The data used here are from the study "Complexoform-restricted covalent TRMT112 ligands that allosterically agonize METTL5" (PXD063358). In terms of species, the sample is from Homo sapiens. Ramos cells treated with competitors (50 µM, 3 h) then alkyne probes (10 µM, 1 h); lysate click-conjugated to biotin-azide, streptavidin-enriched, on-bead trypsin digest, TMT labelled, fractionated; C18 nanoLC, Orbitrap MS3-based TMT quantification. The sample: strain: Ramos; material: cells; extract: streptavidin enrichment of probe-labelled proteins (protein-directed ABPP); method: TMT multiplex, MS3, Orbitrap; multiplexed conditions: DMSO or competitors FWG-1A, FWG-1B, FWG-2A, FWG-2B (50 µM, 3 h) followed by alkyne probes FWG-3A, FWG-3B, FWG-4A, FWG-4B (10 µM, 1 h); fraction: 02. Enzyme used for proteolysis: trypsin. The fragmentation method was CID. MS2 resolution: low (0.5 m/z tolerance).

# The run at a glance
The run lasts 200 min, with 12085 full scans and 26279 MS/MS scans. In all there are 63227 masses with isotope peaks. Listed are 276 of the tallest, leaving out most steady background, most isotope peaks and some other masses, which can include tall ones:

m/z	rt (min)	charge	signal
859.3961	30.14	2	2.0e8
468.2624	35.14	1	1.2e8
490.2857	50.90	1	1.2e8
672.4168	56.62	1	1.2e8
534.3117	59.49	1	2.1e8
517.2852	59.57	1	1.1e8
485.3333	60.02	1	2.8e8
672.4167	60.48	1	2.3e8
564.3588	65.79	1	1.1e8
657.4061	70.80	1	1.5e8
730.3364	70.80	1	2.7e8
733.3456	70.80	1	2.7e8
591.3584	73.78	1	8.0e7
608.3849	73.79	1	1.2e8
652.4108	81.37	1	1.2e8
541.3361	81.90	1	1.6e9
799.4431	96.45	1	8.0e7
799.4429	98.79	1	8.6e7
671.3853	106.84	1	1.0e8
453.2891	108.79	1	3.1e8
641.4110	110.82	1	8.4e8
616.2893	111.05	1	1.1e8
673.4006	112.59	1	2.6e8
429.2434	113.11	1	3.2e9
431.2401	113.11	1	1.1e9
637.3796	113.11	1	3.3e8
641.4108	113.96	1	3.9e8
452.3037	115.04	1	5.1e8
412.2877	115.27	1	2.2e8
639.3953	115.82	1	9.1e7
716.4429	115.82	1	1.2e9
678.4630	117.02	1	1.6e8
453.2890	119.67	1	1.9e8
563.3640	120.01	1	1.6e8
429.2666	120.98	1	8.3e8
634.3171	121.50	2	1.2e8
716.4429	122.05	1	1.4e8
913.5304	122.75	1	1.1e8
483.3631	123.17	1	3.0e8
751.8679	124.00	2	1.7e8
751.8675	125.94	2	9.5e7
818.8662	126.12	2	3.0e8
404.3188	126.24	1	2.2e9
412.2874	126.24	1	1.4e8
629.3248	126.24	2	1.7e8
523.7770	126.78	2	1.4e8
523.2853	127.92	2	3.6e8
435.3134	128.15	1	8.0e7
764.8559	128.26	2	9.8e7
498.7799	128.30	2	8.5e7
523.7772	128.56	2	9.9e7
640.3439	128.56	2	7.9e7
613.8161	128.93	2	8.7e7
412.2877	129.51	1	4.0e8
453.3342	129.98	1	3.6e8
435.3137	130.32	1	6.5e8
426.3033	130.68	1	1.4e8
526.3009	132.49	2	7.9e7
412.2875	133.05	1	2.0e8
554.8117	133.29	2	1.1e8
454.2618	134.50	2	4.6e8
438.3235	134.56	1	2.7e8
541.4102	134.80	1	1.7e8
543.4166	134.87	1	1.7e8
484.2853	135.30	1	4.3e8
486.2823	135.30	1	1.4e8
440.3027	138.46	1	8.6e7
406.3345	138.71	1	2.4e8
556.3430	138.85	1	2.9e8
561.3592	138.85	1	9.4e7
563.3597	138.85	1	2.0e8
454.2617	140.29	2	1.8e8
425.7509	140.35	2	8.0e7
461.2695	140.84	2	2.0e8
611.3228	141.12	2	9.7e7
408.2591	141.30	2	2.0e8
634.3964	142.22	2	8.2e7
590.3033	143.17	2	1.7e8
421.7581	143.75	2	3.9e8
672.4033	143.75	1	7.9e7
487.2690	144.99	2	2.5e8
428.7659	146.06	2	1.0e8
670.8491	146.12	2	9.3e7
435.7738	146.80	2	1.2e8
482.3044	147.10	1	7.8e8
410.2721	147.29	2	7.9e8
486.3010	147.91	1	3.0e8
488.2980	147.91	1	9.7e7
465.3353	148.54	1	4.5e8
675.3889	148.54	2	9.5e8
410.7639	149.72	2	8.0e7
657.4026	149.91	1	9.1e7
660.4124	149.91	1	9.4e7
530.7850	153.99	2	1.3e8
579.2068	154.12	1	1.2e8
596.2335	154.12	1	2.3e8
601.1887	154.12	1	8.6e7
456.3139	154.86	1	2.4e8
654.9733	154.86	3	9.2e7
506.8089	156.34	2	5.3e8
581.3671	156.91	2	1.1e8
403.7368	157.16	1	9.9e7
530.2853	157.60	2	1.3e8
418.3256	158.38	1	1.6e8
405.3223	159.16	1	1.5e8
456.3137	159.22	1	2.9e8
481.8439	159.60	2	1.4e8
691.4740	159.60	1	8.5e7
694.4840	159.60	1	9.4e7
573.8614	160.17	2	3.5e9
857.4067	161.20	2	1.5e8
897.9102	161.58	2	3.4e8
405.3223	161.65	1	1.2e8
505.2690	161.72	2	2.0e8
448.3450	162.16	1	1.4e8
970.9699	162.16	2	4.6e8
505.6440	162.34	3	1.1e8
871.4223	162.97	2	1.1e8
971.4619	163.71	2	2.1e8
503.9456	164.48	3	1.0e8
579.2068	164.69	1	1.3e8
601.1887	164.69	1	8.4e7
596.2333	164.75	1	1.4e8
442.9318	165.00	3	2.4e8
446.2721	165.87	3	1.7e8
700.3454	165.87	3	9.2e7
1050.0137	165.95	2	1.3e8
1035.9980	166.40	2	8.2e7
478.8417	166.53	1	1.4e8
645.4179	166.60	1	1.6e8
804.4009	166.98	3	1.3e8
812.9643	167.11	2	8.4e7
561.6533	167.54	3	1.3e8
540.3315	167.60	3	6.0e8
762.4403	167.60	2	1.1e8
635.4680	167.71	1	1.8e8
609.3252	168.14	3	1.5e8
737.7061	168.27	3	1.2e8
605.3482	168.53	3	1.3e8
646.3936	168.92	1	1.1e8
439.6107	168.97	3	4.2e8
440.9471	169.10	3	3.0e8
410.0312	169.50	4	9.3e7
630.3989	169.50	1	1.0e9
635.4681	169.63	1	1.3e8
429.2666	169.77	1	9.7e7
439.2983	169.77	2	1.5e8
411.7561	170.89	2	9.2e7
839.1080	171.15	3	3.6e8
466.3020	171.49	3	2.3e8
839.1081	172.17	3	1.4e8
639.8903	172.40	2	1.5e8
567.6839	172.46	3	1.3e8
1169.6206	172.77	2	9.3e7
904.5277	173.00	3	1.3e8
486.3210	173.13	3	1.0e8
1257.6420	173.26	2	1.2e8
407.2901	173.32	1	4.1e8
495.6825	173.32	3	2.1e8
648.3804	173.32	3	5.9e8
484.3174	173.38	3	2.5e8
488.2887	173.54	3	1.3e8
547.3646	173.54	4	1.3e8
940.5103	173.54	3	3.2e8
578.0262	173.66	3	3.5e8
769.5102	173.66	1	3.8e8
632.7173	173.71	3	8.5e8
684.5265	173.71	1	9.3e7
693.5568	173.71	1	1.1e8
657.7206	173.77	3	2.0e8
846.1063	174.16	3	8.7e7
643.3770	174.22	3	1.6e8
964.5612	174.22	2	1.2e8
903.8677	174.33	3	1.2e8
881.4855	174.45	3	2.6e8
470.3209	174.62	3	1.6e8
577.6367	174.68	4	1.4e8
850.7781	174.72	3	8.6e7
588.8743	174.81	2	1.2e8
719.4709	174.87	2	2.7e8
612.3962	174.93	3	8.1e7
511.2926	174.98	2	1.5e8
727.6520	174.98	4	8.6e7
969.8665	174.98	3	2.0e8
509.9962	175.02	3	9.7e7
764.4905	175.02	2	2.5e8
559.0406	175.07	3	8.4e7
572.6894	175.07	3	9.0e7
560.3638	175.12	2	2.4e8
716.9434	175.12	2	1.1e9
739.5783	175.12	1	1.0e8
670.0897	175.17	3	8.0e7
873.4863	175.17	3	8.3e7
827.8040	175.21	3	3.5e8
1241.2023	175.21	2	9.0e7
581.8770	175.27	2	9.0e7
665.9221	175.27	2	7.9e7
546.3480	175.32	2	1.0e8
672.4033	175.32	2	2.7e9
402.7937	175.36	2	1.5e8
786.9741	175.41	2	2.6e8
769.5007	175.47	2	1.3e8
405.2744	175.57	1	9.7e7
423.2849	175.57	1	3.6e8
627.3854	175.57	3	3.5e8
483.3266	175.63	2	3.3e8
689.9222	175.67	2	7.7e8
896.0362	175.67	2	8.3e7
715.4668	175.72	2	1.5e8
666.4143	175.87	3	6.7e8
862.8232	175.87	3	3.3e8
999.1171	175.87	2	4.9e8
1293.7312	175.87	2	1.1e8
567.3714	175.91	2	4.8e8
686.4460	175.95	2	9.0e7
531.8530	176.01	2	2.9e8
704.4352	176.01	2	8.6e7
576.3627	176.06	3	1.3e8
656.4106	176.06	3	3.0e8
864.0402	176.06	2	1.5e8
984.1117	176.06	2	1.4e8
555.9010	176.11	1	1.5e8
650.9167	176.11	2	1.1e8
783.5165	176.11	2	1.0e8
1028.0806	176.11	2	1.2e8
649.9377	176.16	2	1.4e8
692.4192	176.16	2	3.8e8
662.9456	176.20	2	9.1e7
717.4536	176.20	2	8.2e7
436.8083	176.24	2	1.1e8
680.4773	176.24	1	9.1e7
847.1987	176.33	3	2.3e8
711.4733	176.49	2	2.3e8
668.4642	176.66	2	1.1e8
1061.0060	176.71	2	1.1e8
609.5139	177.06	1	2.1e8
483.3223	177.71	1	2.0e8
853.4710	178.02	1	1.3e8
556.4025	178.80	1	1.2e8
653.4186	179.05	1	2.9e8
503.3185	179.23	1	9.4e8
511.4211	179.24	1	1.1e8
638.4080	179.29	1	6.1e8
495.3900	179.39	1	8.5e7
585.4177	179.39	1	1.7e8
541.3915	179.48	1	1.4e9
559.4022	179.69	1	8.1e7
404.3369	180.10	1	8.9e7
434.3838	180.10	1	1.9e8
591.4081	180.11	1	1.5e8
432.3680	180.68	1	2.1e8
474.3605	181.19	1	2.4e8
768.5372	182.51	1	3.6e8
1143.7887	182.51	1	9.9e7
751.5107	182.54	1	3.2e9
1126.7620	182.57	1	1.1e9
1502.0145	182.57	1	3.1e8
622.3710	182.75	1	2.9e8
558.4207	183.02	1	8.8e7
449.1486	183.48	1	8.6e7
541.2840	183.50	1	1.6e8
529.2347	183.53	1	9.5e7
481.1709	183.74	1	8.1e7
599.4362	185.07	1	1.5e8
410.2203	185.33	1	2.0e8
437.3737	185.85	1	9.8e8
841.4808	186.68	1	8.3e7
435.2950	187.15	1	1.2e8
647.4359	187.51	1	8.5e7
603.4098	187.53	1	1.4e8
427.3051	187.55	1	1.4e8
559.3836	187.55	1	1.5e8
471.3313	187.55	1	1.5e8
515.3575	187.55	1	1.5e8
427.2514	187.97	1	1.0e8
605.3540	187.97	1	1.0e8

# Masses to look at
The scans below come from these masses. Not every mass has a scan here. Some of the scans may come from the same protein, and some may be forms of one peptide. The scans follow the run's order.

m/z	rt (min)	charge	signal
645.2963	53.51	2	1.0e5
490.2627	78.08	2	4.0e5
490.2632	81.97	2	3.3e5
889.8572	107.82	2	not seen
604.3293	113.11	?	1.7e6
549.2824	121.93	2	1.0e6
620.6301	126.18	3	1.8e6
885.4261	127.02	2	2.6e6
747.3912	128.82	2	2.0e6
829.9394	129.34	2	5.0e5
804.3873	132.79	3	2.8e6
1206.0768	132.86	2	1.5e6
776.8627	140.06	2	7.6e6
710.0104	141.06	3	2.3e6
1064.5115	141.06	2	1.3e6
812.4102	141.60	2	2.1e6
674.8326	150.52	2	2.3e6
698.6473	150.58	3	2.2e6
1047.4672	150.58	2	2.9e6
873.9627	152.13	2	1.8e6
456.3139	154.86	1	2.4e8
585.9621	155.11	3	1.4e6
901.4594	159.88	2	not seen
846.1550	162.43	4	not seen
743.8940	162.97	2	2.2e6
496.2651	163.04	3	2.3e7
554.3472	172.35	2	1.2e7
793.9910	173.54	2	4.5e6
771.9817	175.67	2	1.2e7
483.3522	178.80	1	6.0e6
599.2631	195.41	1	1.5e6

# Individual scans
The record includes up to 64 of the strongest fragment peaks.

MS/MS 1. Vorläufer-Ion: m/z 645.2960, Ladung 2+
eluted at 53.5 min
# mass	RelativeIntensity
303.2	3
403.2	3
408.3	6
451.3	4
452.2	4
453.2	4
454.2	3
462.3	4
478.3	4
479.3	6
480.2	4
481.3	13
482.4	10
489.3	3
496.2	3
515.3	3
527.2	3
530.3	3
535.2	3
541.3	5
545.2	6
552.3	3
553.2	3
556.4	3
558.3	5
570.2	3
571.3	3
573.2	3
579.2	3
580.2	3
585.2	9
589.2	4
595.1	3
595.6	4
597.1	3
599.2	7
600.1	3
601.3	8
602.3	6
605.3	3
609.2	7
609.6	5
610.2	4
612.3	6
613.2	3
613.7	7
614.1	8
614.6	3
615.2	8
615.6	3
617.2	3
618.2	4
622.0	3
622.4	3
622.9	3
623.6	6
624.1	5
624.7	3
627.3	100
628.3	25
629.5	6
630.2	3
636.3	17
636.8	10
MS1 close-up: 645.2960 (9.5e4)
Matches: no reliable match

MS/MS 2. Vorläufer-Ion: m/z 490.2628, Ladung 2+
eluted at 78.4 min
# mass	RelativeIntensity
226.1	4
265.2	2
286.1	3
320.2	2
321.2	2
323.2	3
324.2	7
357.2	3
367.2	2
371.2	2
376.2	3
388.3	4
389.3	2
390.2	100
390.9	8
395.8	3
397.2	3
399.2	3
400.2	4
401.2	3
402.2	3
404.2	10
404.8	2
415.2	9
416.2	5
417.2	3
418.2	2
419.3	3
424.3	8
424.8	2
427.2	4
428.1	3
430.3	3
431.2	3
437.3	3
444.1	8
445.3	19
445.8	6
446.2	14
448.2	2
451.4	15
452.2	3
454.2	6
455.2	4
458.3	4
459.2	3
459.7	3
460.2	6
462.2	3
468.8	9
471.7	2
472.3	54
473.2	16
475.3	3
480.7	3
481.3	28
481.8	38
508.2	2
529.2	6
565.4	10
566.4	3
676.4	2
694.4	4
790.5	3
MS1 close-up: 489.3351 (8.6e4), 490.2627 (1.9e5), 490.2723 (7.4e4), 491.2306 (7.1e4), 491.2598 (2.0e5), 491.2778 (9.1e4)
Matches:
- (+42.01)-M(+15.99)GAPGGK(+304.21), probable
Fragment ions: 397.2 is b(4)-H2O, 415.2 is b(4), 451.4 is y(1), 452.2 is y(1)+i, 454.2 is b(5)-H2O, 472.3 is b(5), 473.2 is b(5)+i, 481.3 is precursor-H2O^2, 529.2 is b(6), 565.4 is y(3), 566.4 is y(3)+i, 790.5 is y(6)

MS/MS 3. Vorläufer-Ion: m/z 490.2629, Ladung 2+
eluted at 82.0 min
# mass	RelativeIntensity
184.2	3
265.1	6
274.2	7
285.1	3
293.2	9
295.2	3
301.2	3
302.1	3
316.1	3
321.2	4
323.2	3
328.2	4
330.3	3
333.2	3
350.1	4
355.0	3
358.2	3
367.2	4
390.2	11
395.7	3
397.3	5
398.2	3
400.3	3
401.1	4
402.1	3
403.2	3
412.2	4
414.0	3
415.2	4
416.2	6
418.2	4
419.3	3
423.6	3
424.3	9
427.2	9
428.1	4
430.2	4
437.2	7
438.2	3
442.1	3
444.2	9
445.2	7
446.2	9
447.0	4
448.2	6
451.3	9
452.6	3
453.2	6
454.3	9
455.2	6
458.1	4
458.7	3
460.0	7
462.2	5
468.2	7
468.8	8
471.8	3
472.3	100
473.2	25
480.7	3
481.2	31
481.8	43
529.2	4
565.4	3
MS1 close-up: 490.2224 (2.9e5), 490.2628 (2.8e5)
Same precursor as scan 2, but 4 min later. Recurring here: that scan's b(4), b(5), b(6), y(1) and y(3).
Matches:
- (+42.01)-M(+15.99)GAPGGK(+304.21), probable
Fragment ions: 415.2 is b(4), 444.2 is a(5), 451.3 is y(1), 454.3 is b(5)-H2O, 472.3 is b(5), 473.2 is b(5)+i, 481.2 is precursor-H2O^2, 529.2 is b(6), 565.4 is y(3)

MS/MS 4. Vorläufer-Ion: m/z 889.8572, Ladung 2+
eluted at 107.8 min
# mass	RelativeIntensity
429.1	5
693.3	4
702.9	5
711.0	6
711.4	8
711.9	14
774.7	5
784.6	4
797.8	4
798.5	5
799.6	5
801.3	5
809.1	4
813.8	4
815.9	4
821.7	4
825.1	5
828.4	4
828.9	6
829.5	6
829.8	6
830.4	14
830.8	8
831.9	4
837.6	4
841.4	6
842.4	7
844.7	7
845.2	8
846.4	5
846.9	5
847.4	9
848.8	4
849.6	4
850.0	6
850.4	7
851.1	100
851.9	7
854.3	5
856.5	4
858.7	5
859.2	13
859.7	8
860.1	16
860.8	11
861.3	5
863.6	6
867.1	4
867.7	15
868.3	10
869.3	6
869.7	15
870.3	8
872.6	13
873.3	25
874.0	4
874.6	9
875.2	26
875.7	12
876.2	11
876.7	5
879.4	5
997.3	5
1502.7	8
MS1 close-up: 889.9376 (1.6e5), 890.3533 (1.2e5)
Matches: no reliable match

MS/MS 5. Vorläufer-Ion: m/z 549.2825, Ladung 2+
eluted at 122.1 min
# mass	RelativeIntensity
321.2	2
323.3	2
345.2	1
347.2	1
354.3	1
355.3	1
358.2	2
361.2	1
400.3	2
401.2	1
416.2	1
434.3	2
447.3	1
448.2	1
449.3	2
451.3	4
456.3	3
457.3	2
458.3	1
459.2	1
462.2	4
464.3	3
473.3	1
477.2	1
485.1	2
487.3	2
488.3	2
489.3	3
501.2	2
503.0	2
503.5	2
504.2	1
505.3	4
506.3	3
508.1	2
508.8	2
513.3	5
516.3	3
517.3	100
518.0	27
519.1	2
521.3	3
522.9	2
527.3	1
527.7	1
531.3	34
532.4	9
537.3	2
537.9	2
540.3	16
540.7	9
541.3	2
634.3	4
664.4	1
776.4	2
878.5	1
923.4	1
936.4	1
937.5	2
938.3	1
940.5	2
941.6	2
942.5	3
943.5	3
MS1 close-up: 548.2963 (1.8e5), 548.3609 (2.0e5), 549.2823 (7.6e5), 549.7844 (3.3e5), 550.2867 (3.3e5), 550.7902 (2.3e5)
Matches:
- (+304.21)-EAEAAM(+15.99)R, probable
Fragment ions: 434.3 is b(1), 464.3 is y(4), 505.3 is b(2), 540.3 is precursor-H2O^2, 634.3 is b(3)

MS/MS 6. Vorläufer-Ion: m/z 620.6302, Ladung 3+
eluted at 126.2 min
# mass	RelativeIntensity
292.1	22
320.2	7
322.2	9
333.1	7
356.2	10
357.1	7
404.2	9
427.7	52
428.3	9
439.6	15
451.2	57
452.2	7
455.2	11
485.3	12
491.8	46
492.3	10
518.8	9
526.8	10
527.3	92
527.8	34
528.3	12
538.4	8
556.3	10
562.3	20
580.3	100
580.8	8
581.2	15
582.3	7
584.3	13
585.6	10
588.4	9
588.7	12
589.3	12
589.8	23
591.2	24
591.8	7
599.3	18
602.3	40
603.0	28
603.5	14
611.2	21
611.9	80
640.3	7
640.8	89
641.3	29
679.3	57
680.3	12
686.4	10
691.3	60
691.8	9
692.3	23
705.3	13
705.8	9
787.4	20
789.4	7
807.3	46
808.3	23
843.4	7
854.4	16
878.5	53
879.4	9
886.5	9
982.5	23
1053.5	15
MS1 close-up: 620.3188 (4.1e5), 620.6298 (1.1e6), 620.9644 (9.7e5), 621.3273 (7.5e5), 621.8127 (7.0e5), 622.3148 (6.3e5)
Matches:
- (+304.21)-EQEYQAQVEEM(+15.99)R, secure
Fragment ions: 322.2 is y(2), 404.2 is y(6)^2, 439.6 is y(7)^2, 451.2 is y(3), 452.2 is y(3)+i, 491.8 is b(5)^2, 527.3 is b(6)^2, 562.3 is b(2), 580.3 is y(4), 585.6 is y(9)^2, 591.8 is b(7)^2, 640.8 is b(8)^2, 679.3 is y(5), 680.3 is y(5)+i, 691.3 is b(3), 789.4 is y(6)-H2O, 807.3 is y(6), 808.3 is y(6)+i, 843.4 is b(11)^2, 854.4 is b(4), 878.5 is y(7), 879.4 is y(7)+i, 982.5 is b(5), 1053.5 is b(6)

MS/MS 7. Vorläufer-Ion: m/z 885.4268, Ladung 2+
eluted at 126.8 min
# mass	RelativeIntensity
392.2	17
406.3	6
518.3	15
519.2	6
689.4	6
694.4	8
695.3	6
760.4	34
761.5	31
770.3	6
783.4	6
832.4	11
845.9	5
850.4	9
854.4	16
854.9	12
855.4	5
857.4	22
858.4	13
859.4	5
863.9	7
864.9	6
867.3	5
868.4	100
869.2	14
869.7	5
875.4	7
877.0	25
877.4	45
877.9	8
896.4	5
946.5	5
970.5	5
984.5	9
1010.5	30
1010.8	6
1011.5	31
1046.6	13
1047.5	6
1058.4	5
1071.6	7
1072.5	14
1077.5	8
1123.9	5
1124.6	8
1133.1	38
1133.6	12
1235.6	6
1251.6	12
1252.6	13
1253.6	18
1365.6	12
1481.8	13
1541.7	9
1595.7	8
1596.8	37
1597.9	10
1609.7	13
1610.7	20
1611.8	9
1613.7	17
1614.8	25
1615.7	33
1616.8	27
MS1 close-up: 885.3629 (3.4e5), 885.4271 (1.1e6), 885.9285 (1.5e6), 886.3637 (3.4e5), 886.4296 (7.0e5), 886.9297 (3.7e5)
Matches:
- (+304.21)-TNSSSNDLEVEDR, secure
Fragment ions: 406.3 is b(1), 518.3 is y(4), 519.2 is y(4)+i, 694.4 is b(4), 760.4 is y(6), 857.4 is y(7)-H2O, 858.4 is y(7)-H2O+i, 875.4 is y(7), 1010.5 is b(7), 1058.4 is y(9)-H2O, 1235.6 is b(9)-NH3, 1252.6 is b(9), 1595.7 is b(12)

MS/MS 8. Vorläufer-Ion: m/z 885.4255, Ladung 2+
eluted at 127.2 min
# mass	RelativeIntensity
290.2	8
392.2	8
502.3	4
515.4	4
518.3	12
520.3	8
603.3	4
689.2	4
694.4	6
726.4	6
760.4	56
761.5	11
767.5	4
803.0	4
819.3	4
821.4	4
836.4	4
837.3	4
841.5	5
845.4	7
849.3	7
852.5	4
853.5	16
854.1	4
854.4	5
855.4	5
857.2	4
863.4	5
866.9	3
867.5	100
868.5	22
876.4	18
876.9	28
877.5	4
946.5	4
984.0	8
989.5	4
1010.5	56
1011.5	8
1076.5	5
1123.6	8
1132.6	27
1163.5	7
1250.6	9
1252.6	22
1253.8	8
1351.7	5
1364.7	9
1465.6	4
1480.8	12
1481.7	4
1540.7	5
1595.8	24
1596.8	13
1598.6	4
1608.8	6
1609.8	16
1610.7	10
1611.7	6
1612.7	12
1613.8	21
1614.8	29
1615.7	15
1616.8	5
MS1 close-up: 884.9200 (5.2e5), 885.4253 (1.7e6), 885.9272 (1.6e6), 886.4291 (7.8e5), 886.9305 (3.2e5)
The same precursor as scan 7 and at about the same time. Recurring here: that scan's b(4), b(7), b(9), b(12), y(4) and y(6).
Matches:
- (+304.21)-TNSSSNDLEVEDR, secure
Fragment ions: 290.2 is y(2), 502.3 is b(2)-H2O, 518.3 is y(4), 520.3 is b(2), 694.4 is b(4), 760.4 is y(6), 761.5 is y(6)+i, 867.5 is a(6), 876.4 is precursor-H2O^2, 989.5 is y(8), 1010.5 is b(7), 1011.5 is b(7)+i, 1076.5 is y(9), 1123.6 is b(8), 1163.5 is y(10), 1250.6 is y(11), 1252.6 is b(9), 1253.8 is b(9)+i, 1351.7 is b(10), 1364.7 is y(12), 1480.8 is b(11), 1481.7 is b(11)+i, 1595.8 is b(12), 1596.8 is b(12)+i

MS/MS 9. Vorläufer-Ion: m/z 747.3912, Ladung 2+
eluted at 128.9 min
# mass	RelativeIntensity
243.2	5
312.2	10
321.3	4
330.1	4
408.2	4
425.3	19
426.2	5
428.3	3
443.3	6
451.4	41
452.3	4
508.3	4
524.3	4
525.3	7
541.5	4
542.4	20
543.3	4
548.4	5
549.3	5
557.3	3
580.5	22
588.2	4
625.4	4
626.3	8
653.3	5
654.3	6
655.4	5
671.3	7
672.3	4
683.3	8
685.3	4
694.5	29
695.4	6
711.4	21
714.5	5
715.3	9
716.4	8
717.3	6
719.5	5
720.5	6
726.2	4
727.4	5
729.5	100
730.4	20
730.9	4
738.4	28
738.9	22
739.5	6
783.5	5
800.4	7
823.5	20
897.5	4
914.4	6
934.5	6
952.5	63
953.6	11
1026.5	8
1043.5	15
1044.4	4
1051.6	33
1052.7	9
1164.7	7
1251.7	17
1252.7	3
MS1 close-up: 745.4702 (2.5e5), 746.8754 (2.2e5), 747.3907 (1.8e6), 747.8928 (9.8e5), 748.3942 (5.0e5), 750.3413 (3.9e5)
Matches:
- NQSLVEENEK(+304.21), secure
Fragment ions: 243.2 is b(2), 312.2 is b(3)-H2O, 330.1 is b(3), 425.3 is b(4)-H2O, 443.3 is b(4), 451.4 is y(1), 452.3 is y(1)+i, 524.3 is b(5)-H2O, 525.3 is b(5)-NH3, 542.4 is b(5), 543.3 is b(5)+i, 580.5 is y(2), 653.3 is b(6)-H2O, 654.3 is b(6)-NH3, 671.3 is b(6), 672.3 is b(6)+i, 694.5 is y(3), 695.4 is y(3)+i, 738.4 is precursor-H2O^2, 783.5 is b(7)-NH3, 800.4 is b(7), 823.5 is y(4), 897.5 is b(8)-NH3, 914.4 is b(8), 934.5 is y(5)-H2O, 952.5 is y(5), 953.6 is y(5)+i, 1026.5 is b(9)-NH3, 1043.5 is b(9), 1044.4 is b(9)+i, 1051.6 is y(6), 1052.7 is y(6)+i, 1164.7 is y(7), 1251.7 is y(8), 1252.7 is y(8)+i

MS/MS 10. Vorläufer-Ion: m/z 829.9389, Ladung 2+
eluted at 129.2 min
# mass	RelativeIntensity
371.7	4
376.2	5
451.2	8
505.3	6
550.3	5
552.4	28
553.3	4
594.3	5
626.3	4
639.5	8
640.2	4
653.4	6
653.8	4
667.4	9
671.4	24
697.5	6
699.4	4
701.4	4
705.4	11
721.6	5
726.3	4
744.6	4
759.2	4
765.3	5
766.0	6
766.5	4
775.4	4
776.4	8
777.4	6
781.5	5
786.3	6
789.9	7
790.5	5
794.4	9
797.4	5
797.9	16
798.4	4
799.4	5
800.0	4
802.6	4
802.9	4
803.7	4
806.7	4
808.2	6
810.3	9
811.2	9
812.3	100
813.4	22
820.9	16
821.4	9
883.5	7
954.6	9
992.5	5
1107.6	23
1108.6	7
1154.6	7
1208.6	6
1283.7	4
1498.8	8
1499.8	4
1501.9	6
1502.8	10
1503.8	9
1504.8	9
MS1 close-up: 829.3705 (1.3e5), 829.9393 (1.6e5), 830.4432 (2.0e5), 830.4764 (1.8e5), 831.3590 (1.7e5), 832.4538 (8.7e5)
Matches:
- (+304.21)-AEAEASEDTK(+304.21), secure
Fragment ions: 376.2 is b(1), 451.2 is y(1), 505.3 is b(2), 552.4 is y(2), 553.3 is y(2)+i, 667.4 is y(3), 705.4 is b(4), 776.4 is b(5), 820.9 is precursor-H2O^2, 883.5 is y(5), 954.6 is y(6), 992.5 is b(7), 1107.6 is b(8), 1108.6 is b(8)+i, 1154.6 is y(8), 1208.6 is b(9), 1283.7 is y(9)

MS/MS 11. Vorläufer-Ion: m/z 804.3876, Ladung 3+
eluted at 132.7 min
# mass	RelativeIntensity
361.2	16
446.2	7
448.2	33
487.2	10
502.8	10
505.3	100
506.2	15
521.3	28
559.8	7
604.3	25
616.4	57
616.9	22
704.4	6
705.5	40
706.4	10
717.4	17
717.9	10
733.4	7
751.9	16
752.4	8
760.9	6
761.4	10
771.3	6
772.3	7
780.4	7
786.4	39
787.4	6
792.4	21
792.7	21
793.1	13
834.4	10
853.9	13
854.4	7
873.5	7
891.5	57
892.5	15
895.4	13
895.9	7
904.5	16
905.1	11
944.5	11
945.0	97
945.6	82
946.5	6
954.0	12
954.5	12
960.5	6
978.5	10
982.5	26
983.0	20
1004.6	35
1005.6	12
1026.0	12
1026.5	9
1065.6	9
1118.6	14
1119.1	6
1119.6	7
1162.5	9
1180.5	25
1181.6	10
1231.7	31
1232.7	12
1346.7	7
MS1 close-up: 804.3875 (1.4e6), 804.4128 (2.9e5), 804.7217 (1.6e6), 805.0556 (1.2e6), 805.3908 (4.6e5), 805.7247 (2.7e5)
Matches:
- (+304.21)-SEPSGEINIDSSGETVGSGER, secure
Fragment ions: 361.2 is y(3), 448.2 is y(4), 487.2 is y(5)-H2O, 505.3 is y(5), 506.2 is y(5)+i, 521.3 is b(2), 559.8 is b(8)^2, 604.3 is y(6), 616.4 is b(9)^2, 704.4 is y(14)^2, 705.5 is b(4) or y(7), 717.4 is b(11)^2, 751.9 is b(12)-H2O^2 or y(15)-H2O^2, 780.4 is b(13)-H2O^2, 834.4 is y(8), 853.9 is y(17)^2 or b(14)^2, 891.5 is b(6) or y(9), 904.5 is b(15)^2, 945.0 is b(16)-H2O^2, 954.0 is b(16)^2, 960.5 is y(10)-H2O, 978.5 is y(10), 982.5 is b(17)^2, 1004.6 is b(7), 1005.6 is b(7)+i, 1026.0 is b(18)^2, 1065.6 is y(11), 1118.6 is b(8), 1119.1 is b(20)^2, 1162.5 is y(12)-H2O, 1180.5 is y(12), 1181.6 is y(12)+i, 1231.7 is b(9), 1232.7 is b(9)+i, 1346.7 is b(10)

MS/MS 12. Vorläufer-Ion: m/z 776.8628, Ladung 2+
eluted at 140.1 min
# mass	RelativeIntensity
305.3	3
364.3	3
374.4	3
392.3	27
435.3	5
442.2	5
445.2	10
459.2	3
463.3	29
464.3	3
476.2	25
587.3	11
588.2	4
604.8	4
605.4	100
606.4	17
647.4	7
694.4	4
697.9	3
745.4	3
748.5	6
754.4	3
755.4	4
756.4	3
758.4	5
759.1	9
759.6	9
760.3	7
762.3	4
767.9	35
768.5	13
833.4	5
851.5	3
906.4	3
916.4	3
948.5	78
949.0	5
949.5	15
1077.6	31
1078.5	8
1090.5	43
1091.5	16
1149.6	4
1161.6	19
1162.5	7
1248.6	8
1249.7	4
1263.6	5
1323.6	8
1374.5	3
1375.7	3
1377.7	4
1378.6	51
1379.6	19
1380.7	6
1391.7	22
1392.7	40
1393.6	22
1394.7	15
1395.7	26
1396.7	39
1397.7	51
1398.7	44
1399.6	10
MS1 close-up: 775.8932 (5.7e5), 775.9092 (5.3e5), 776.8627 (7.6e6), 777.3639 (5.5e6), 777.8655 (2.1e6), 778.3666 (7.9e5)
Matches:
- (+304.21)-SAPSEGDEWDR, secure
Fragment ions: 364.3 is a(1), 392.3 is b(1), 435.3 is a(2), 445.2 is b(2)-H2O, 459.2 is y(3)-NH3, 463.3 is b(2), 464.3 is b(2)+i, 476.2 is y(3), 587.3 is y(4)-H2O, 605.4 is y(4), 606.4 is y(4)+i, 647.4 is b(4), 748.5 is a(5), 758.4 is b(5)-H2O, 767.9 is precursor-H2O^2, 833.4 is b(6), 906.4 is y(7), 948.5 is b(7), 1077.6 is b(8), 1078.5 is b(8)+i, 1090.5 is y(9), 1091.5 is y(9)+i, 1161.6 is y(10), 1162.5 is y(10)+i, 1263.6 is b(9), 1378.6 is b(10), 1379.6 is b(10)+i

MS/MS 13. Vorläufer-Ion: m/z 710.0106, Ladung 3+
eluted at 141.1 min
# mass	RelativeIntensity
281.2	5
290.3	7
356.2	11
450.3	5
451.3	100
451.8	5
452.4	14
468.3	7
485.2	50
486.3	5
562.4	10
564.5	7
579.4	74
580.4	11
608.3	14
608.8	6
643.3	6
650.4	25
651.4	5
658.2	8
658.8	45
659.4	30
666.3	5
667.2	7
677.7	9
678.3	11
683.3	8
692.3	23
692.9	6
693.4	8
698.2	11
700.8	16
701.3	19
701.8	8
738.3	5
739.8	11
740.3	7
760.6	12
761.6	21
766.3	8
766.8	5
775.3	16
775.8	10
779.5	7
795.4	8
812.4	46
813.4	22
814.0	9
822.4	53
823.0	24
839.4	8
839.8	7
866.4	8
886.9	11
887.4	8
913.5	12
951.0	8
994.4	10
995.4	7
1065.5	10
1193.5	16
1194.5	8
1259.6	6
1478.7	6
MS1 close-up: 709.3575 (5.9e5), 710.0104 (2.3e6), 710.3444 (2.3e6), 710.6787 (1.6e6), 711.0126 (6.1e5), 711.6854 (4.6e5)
Matches:
- NIQEPTETC(+57.02)FEEAQK(+304.21), secure
Fragment ions: 290.3 is y(2)^2, 356.2 is b(3), 451.3 is y(1), 468.3 is b(4)-NH3, 485.2 is b(4), 486.3 is b(4)+i, 562.4 is y(2)-NH3, 579.4 is y(2), 580.4 is y(2)+i, 608.3 is y(7)^2, 650.4 is y(3), 651.4 is y(3)+i, 658.8 is y(8)^2, 683.3 is b(6), 739.8 is b(12)^2, 761.6 is y(4)-H2O, 766.3 is b(13)-H2O^2, 775.3 is b(13)^2, 779.5 is y(4), 795.4 is b(7)-NH3, 812.4 is b(7), 813.4 is b(7)+i, 822.4 is y(11)^2, 839.4 is b(14)^2, 886.9 is y(12)^2, 913.5 is b(8), 951.0 is y(13)^2, 1478.7 is b(12)

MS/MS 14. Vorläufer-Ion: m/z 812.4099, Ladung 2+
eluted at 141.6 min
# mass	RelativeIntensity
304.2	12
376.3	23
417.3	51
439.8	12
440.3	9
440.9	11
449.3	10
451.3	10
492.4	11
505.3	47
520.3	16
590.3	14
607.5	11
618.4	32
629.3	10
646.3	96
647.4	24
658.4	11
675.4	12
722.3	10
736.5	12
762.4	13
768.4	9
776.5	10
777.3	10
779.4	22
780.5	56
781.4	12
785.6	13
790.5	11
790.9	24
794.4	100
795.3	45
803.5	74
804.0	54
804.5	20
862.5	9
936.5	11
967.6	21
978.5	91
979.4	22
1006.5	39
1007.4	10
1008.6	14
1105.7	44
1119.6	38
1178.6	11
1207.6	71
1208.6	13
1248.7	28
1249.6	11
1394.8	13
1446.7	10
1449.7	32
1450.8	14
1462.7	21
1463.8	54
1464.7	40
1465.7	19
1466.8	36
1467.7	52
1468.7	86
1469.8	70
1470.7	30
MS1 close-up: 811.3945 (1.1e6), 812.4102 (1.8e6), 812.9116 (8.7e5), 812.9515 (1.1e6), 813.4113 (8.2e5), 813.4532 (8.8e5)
Matches:
- (+304.21)-AELGSTDNDLER, secure
Fragment ions: 304.2 is y(2), 376.3 is b(1), 417.3 is y(3), 505.3 is b(2), 618.4 is b(3), 629.3 is y(5)-NH3, 646.3 is y(5), 647.4 is y(5)+i, 675.4 is b(4), 762.4 is b(5), 803.5 is precursor-H2O^2, 862.5 is y(7), 978.5 is b(7), 979.4 is b(7)+i, 1006.5 is y(9), 1007.4 is y(9)+i, 1119.6 is y(10), 1207.6 is b(9), 1208.6 is b(9)+i, 1248.7 is y(11), 1249.6 is y(11)+i, 1449.7 is b(11), 1450.8 is b(11)+i

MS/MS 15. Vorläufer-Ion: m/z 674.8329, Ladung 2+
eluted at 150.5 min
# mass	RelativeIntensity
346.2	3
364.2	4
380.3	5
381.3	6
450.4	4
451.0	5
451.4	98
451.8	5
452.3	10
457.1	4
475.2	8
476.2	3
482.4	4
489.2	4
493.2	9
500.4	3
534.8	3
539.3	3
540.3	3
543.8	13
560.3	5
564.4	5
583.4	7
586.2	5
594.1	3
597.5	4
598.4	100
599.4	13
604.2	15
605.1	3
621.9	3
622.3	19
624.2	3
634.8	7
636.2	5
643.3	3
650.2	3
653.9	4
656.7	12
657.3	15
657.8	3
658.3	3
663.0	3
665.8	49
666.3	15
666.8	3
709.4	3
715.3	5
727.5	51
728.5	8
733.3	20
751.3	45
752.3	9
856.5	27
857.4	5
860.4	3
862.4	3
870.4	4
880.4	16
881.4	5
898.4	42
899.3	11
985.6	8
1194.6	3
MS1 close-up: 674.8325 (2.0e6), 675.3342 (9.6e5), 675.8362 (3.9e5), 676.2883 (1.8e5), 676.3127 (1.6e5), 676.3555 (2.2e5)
Matches:
- FDTEEEFK(+304.21), secure
Fragment ions: 346.2 is b(3)-H2O, 364.2 is b(3), 451.4 is y(1), 475.2 is b(4)-H2O, 476.2 is b(4)-H2O+i, 493.2 is b(4), 543.8 is y(6)^2, 598.4 is y(2), 599.4 is y(2)+i, 604.2 is b(5)-H2O, 605.1 is b(5)-H2O+i, 622.3 is b(5), 665.8 is precursor-H2O^2, 709.4 is y(3)-H2O, 727.5 is y(3), 728.5 is y(3)+i, 733.3 is b(6)-H2O, 751.3 is b(6), 752.3 is b(6)+i, 856.5 is y(4), 857.4 is y(4)+i, 870.4 is a(7), 880.4 is b(7)-H2O, 881.4 is b(7)-H2O+i, 898.4 is b(7), 899.3 is b(7)+i, 985.6 is y(5)

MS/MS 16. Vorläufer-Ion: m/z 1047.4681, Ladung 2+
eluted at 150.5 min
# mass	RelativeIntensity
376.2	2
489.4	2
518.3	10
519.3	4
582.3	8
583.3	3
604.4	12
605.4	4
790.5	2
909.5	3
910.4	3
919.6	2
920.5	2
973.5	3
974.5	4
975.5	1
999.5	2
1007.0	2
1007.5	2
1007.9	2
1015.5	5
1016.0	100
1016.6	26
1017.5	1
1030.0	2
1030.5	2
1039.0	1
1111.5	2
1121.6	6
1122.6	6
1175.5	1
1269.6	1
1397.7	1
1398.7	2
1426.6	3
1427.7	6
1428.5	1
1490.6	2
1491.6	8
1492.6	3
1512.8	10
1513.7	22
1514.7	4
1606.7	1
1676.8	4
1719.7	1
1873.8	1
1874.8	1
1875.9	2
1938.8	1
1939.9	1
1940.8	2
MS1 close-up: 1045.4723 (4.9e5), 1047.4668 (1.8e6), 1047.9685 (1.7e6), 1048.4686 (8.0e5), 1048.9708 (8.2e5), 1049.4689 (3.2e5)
Matches:
- (+304.21)-ALDGEESDFEDYPM(+15.99)R, probable
Fragment ions: 376.2 is b(1), 489.4 is b(2), 582.3 is y(4), 583.3 is y(4)+i, 604.4 is b(3), 605.4 is b(3)+i, 790.5 is b(5), 919.6 is b(6), 973.5 is y(7), 1121.6 is b(8), 1397.7 is b(10), 1490.6 is y(12), 1512.8 is b(11)

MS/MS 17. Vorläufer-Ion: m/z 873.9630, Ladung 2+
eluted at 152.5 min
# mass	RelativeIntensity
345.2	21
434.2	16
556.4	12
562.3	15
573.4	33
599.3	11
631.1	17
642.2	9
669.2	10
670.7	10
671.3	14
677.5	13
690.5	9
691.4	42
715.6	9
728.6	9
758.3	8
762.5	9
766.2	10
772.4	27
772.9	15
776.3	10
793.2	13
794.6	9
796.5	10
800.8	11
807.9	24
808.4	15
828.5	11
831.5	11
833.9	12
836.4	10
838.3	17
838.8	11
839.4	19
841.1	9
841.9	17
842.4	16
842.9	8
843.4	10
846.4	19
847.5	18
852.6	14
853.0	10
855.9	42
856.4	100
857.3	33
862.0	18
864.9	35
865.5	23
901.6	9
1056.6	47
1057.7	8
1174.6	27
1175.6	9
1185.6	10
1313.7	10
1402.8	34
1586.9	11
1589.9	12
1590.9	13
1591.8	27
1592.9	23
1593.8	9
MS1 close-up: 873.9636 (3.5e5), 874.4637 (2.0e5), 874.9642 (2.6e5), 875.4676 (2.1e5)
Matches:
- (+304.21)-EQEPIGTDLDAVR, secure
Fragment ions: 345.2 is y(3), 434.2 is b(1), 556.4 is y(5)-NH3, 562.3 is b(2), 573.4 is y(5), 671.3 is y(6)-NH3, 691.4 is b(3), 772.4 is y(7)-NH3, 846.4 is y(8), 864.9 is precursor-H2O^2, 901.6 is b(5), 1056.6 is y(10), 1057.7 is y(10)+i, 1174.6 is b(8), 1175.6 is b(8)+i, 1185.6 is y(11), 1313.7 is y(12), 1402.8 is b(10)

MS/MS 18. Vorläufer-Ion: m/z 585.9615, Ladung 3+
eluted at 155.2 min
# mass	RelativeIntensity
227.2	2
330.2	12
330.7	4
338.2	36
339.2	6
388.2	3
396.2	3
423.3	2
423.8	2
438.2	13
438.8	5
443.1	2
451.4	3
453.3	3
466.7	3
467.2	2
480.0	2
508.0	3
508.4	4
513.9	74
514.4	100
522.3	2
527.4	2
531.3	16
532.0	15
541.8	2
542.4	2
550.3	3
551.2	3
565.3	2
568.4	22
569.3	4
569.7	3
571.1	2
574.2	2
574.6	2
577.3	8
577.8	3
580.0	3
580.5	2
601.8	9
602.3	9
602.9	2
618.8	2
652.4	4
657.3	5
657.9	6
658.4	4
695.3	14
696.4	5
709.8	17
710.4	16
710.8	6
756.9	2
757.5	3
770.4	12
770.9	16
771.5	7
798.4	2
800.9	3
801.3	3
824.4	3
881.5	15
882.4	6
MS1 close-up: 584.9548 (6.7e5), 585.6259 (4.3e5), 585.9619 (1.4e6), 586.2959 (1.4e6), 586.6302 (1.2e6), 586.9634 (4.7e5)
Matches:
- TDPEK(+304.21)GEIEDYR, secure
Fragment ions: 338.2 is y(2), 438.2 is b(5)^2, 443.1 is b(4), 453.3 is y(3), 514.4 is y(10)^3, 531.3 is b(7)^2, 652.4 is b(9)^2, 695.3 is y(5), 696.4 is y(5)+i, 709.8 is b(10)^2, 770.4 is y(10)^2, 824.4 is y(6), 881.5 is y(7), 882.4 is y(7)+i

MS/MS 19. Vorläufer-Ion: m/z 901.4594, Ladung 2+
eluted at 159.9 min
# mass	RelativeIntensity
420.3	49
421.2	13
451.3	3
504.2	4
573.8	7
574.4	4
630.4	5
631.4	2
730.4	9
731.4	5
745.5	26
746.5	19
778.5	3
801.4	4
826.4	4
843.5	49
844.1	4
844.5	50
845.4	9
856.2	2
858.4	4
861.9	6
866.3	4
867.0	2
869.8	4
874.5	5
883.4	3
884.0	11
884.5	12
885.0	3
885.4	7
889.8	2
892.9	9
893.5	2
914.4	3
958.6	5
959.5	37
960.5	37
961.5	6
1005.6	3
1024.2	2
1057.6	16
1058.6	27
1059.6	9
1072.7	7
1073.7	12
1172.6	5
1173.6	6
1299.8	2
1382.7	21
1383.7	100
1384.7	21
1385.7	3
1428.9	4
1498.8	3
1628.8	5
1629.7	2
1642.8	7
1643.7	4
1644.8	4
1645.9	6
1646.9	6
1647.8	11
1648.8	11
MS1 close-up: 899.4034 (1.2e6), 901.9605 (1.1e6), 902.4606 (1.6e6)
Matches:
- (+304.21)-DPIDVDLPEEAER, secure
Fragment ions: 420.3 is b(1), 421.2 is b(1)+i, 504.2 is y(4), 630.4 is b(3), 631.4 is b(3)+i, 730.4 is y(6), 745.5 is b(4), 843.5 is y(7), 844.5 is b(5), 845.4 is b(5)+i, 958.6 is y(8), 959.5 is b(6), 1057.6 is y(9), 1072.7 is b(7), 1172.6 is y(10), 1382.7 is y(12), 1498.8 is b(11)

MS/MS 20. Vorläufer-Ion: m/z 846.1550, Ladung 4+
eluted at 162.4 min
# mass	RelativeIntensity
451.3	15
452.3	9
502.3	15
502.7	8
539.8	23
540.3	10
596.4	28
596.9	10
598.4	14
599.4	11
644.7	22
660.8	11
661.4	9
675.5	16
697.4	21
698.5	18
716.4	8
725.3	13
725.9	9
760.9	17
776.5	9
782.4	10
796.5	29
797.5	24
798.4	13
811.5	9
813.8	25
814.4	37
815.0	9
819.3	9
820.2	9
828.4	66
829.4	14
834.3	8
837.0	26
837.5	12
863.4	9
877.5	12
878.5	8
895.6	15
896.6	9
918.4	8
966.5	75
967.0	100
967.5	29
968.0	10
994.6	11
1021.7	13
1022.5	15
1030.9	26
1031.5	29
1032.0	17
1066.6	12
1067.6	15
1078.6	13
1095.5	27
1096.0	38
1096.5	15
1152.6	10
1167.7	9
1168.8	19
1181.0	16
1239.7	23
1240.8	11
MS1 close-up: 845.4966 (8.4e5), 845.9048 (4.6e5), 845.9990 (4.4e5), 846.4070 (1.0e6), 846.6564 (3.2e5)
Matches:
- (+304.21)-ELQTSSAGLEEPPLPEDHQEEDDN(+0.98)LQR, uncertain
- (+304.21)-ELQTSSAGLEEPPLPEDHQEEDDNLQ(+0.98)R, outside chance
- (+304.21)-ELQTSSAGLEEPPLPEDHQ(+0.98)EEDDNLQR, outside chance
Positional isomers that this scan does not fully resolve.
Fragment ions (first sequence): 675.5 is b(3), 776.5 is b(4), 863.4 is b(5), 918.4 is y(15)^2 or b(15)-H2O^2, 967.0 is y(16)^2, 1021.7 is b(7), 1031.5 is y(17)^2, 1078.6 is b(8), 1096.0 is y(18)^2, 1152.6 is y(19)^2, 1181.0 is y(20)^2

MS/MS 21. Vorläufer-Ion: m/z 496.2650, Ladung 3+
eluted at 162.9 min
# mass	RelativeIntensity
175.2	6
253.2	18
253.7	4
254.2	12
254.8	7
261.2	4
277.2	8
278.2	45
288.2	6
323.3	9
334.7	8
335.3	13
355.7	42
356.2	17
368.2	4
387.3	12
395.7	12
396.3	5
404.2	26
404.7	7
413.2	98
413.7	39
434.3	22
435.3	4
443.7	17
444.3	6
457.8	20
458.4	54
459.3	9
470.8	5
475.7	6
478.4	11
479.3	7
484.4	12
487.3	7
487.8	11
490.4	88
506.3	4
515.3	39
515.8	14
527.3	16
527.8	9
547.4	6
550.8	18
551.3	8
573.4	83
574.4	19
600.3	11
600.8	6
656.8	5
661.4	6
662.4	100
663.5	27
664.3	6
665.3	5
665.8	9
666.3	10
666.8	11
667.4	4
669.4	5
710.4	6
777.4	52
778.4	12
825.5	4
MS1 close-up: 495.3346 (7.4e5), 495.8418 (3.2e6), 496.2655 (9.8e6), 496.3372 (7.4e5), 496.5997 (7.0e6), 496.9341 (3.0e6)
Matches:
- (+304.21)-EIDDHDAVLR, secure
Fragment ions: 175.2 is y(1), 288.2 is y(2), 355.7 is y(6)^2, 387.3 is y(3), 404.2 is y(7)-H2O^2, 413.2 is y(7)^2, 434.3 is b(1), 435.3 is b(1)+i, 457.8 is b(5)^2, 458.4 is y(4), 459.3 is y(4)+i, 470.8 is y(8)^2, 490.4 is precursor-H2O^3, 515.3 is b(6)^2, 527.3 is y(9)^2, 547.4 is b(2), 550.8 is b(7)^2, 573.4 is y(5), 574.4 is y(5)+i, 600.3 is b(8)^2, 656.8 is b(9)^2, 662.4 is b(3), 663.5 is b(3)+i, 710.4 is y(6), 777.4 is b(4), 778.4 is b(4)+i, 825.5 is y(7)

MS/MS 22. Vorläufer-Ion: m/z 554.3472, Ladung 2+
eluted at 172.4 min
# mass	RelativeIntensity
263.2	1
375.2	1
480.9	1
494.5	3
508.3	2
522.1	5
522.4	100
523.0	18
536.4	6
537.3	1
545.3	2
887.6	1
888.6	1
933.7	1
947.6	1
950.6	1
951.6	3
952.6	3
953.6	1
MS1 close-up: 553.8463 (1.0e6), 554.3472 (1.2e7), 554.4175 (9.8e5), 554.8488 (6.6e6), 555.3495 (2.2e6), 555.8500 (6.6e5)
Matches:
- (+304.21)-AILM(+15.99)ALR, uncertain
Fragment ions: 545.3 is precursor-H2O^2

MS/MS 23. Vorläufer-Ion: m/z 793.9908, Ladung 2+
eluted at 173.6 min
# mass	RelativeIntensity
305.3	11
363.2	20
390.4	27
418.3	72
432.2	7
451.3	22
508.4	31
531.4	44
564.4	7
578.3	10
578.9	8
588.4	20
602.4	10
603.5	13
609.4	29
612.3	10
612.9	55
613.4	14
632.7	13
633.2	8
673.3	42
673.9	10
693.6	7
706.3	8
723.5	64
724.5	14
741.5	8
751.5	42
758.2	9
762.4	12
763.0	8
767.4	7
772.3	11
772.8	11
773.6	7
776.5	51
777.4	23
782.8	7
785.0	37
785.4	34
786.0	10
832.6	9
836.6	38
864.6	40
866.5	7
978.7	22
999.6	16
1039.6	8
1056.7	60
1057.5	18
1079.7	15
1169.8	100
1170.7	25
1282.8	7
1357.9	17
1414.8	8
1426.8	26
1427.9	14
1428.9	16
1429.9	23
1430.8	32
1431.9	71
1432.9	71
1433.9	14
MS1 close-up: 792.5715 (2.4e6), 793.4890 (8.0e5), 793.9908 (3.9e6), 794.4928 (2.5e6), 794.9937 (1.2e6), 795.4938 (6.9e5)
Matches:
- (+304.21)-ILGYINTGK(+304.21), secure
Fragment ions: 390.4 is a(1), 418.3 is b(1), 451.3 is y(1), 508.4 is y(2), 531.4 is b(2), 588.4 is b(3), 609.4 is y(3), 706.3 is y(4)-NH3, 723.5 is y(4), 724.5 is y(4)+i, 751.5 is b(4), 785.0 is precursor-H2O^2, 836.6 is y(5), 864.6 is b(5), 978.7 is b(6), 999.6 is y(6), 1039.6 is y(7)-NH3, 1056.7 is y(7), 1057.5 is y(7)+i, 1079.7 is b(7), 1169.8 is y(8), 1170.7 is y(8)+i

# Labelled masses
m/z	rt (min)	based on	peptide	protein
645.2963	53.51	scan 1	not assigned	-
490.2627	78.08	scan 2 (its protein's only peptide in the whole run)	(+42.01)-M(+15.99)GAPGGK(+304.21)	C11orf98 (rests on one peptide)
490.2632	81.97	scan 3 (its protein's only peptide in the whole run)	(+42.01)-M(+15.99)GAPGGK(+304.21)	C11orf98 (rests on one peptide)
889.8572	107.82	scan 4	not assigned	-
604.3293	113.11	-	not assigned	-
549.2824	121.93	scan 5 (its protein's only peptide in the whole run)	(+304.21)-EAEAAM(+15.99)R	CYP27B1 (rests on one peptide)
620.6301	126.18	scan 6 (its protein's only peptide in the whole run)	(+304.21)-EQEYQAQVEEM(+15.99)R	CIT (rests on one peptide)
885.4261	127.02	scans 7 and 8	(+304.21)-TNSSSNDLEVEDR	SKA3
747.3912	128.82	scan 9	NQSLVEENEK(+304.21)	KIF4A (or a close relative)
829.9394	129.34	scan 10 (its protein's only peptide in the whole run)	(+304.21)-AEAEASEDTK(+304.21)	CEP68 (rests on one peptide)
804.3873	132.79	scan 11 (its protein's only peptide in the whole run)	(+304.21)-SEPSGEINIDSSGETVGSGER	NCAPD3 (rests on one peptide)
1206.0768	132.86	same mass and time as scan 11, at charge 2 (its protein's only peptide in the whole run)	(+304.21)-SEPSGEINIDSSGETVGSGER	NCAPD3 (rests on one peptide)
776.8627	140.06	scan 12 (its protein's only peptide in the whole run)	(+304.21)-SAPSEGDEWDR	CCM2 (rests on one peptide)
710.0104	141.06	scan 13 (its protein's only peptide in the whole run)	NIQEPTETC(+57.02)FEEAQK(+304.21)	RGS13 (rests on one peptide)
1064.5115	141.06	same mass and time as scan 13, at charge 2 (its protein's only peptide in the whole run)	NIQEPTETC(+57.02)FEEAQK(+304.21)	RGS13 (rests on one peptide)
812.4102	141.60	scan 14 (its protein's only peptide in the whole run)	(+304.21)-AELGSTDNDLER	PTPRCAP (rests on one peptide)
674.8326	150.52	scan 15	FDTEEEFK(+304.21)	RARS1
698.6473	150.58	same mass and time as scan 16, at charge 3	(+304.21)-ALDGEESDFEDYPM(+15.99)R	SKA3
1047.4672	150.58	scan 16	(+304.21)-ALDGEESDFEDYPM(+15.99)R	SKA3
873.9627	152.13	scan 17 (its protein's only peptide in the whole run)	(+304.21)-EQEPIGTDLDAVR	MYBL2 (rests on one peptide)
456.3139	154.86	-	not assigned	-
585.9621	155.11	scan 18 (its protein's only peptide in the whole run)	TDPEK(+304.21)GEIEDYR	PNPT1 (rests on one peptide)
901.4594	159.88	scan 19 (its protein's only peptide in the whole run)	(+304.21)-DPIDVDLPEEAER	PML (rests on one peptide)
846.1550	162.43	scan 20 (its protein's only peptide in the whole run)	(+304.21)-ELQTSSAGLEEPPLPEDHQEEDDN(+0.98)LQR (only a guess)	ECSIT, if the peptide is right (rests on one peptide)
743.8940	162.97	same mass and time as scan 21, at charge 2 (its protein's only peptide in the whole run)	(+304.21)-EIDDHDAVLR	ST6GAL1 (rests on one peptide)
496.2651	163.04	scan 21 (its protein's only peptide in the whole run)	(+304.21)-EIDDHDAVLR	ST6GAL1 (rests on one peptide)
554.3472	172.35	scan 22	(+304.21)-AILM(+15.99)ALR (uncertain)	PWP2, if the peptide is right
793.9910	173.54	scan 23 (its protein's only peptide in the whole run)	(+304.21)-ILGYINTGK(+304.21)	ALDH2 (rests on one peptide)
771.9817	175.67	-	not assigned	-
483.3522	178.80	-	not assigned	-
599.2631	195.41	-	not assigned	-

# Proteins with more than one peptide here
- Scans 7, 8 and 16: 2 peptides of Spindle and kinetochore-associated protein 3 (SKA3, Q8IX90). These scans cover residues 28-42 and 315-327 of its 412 residues.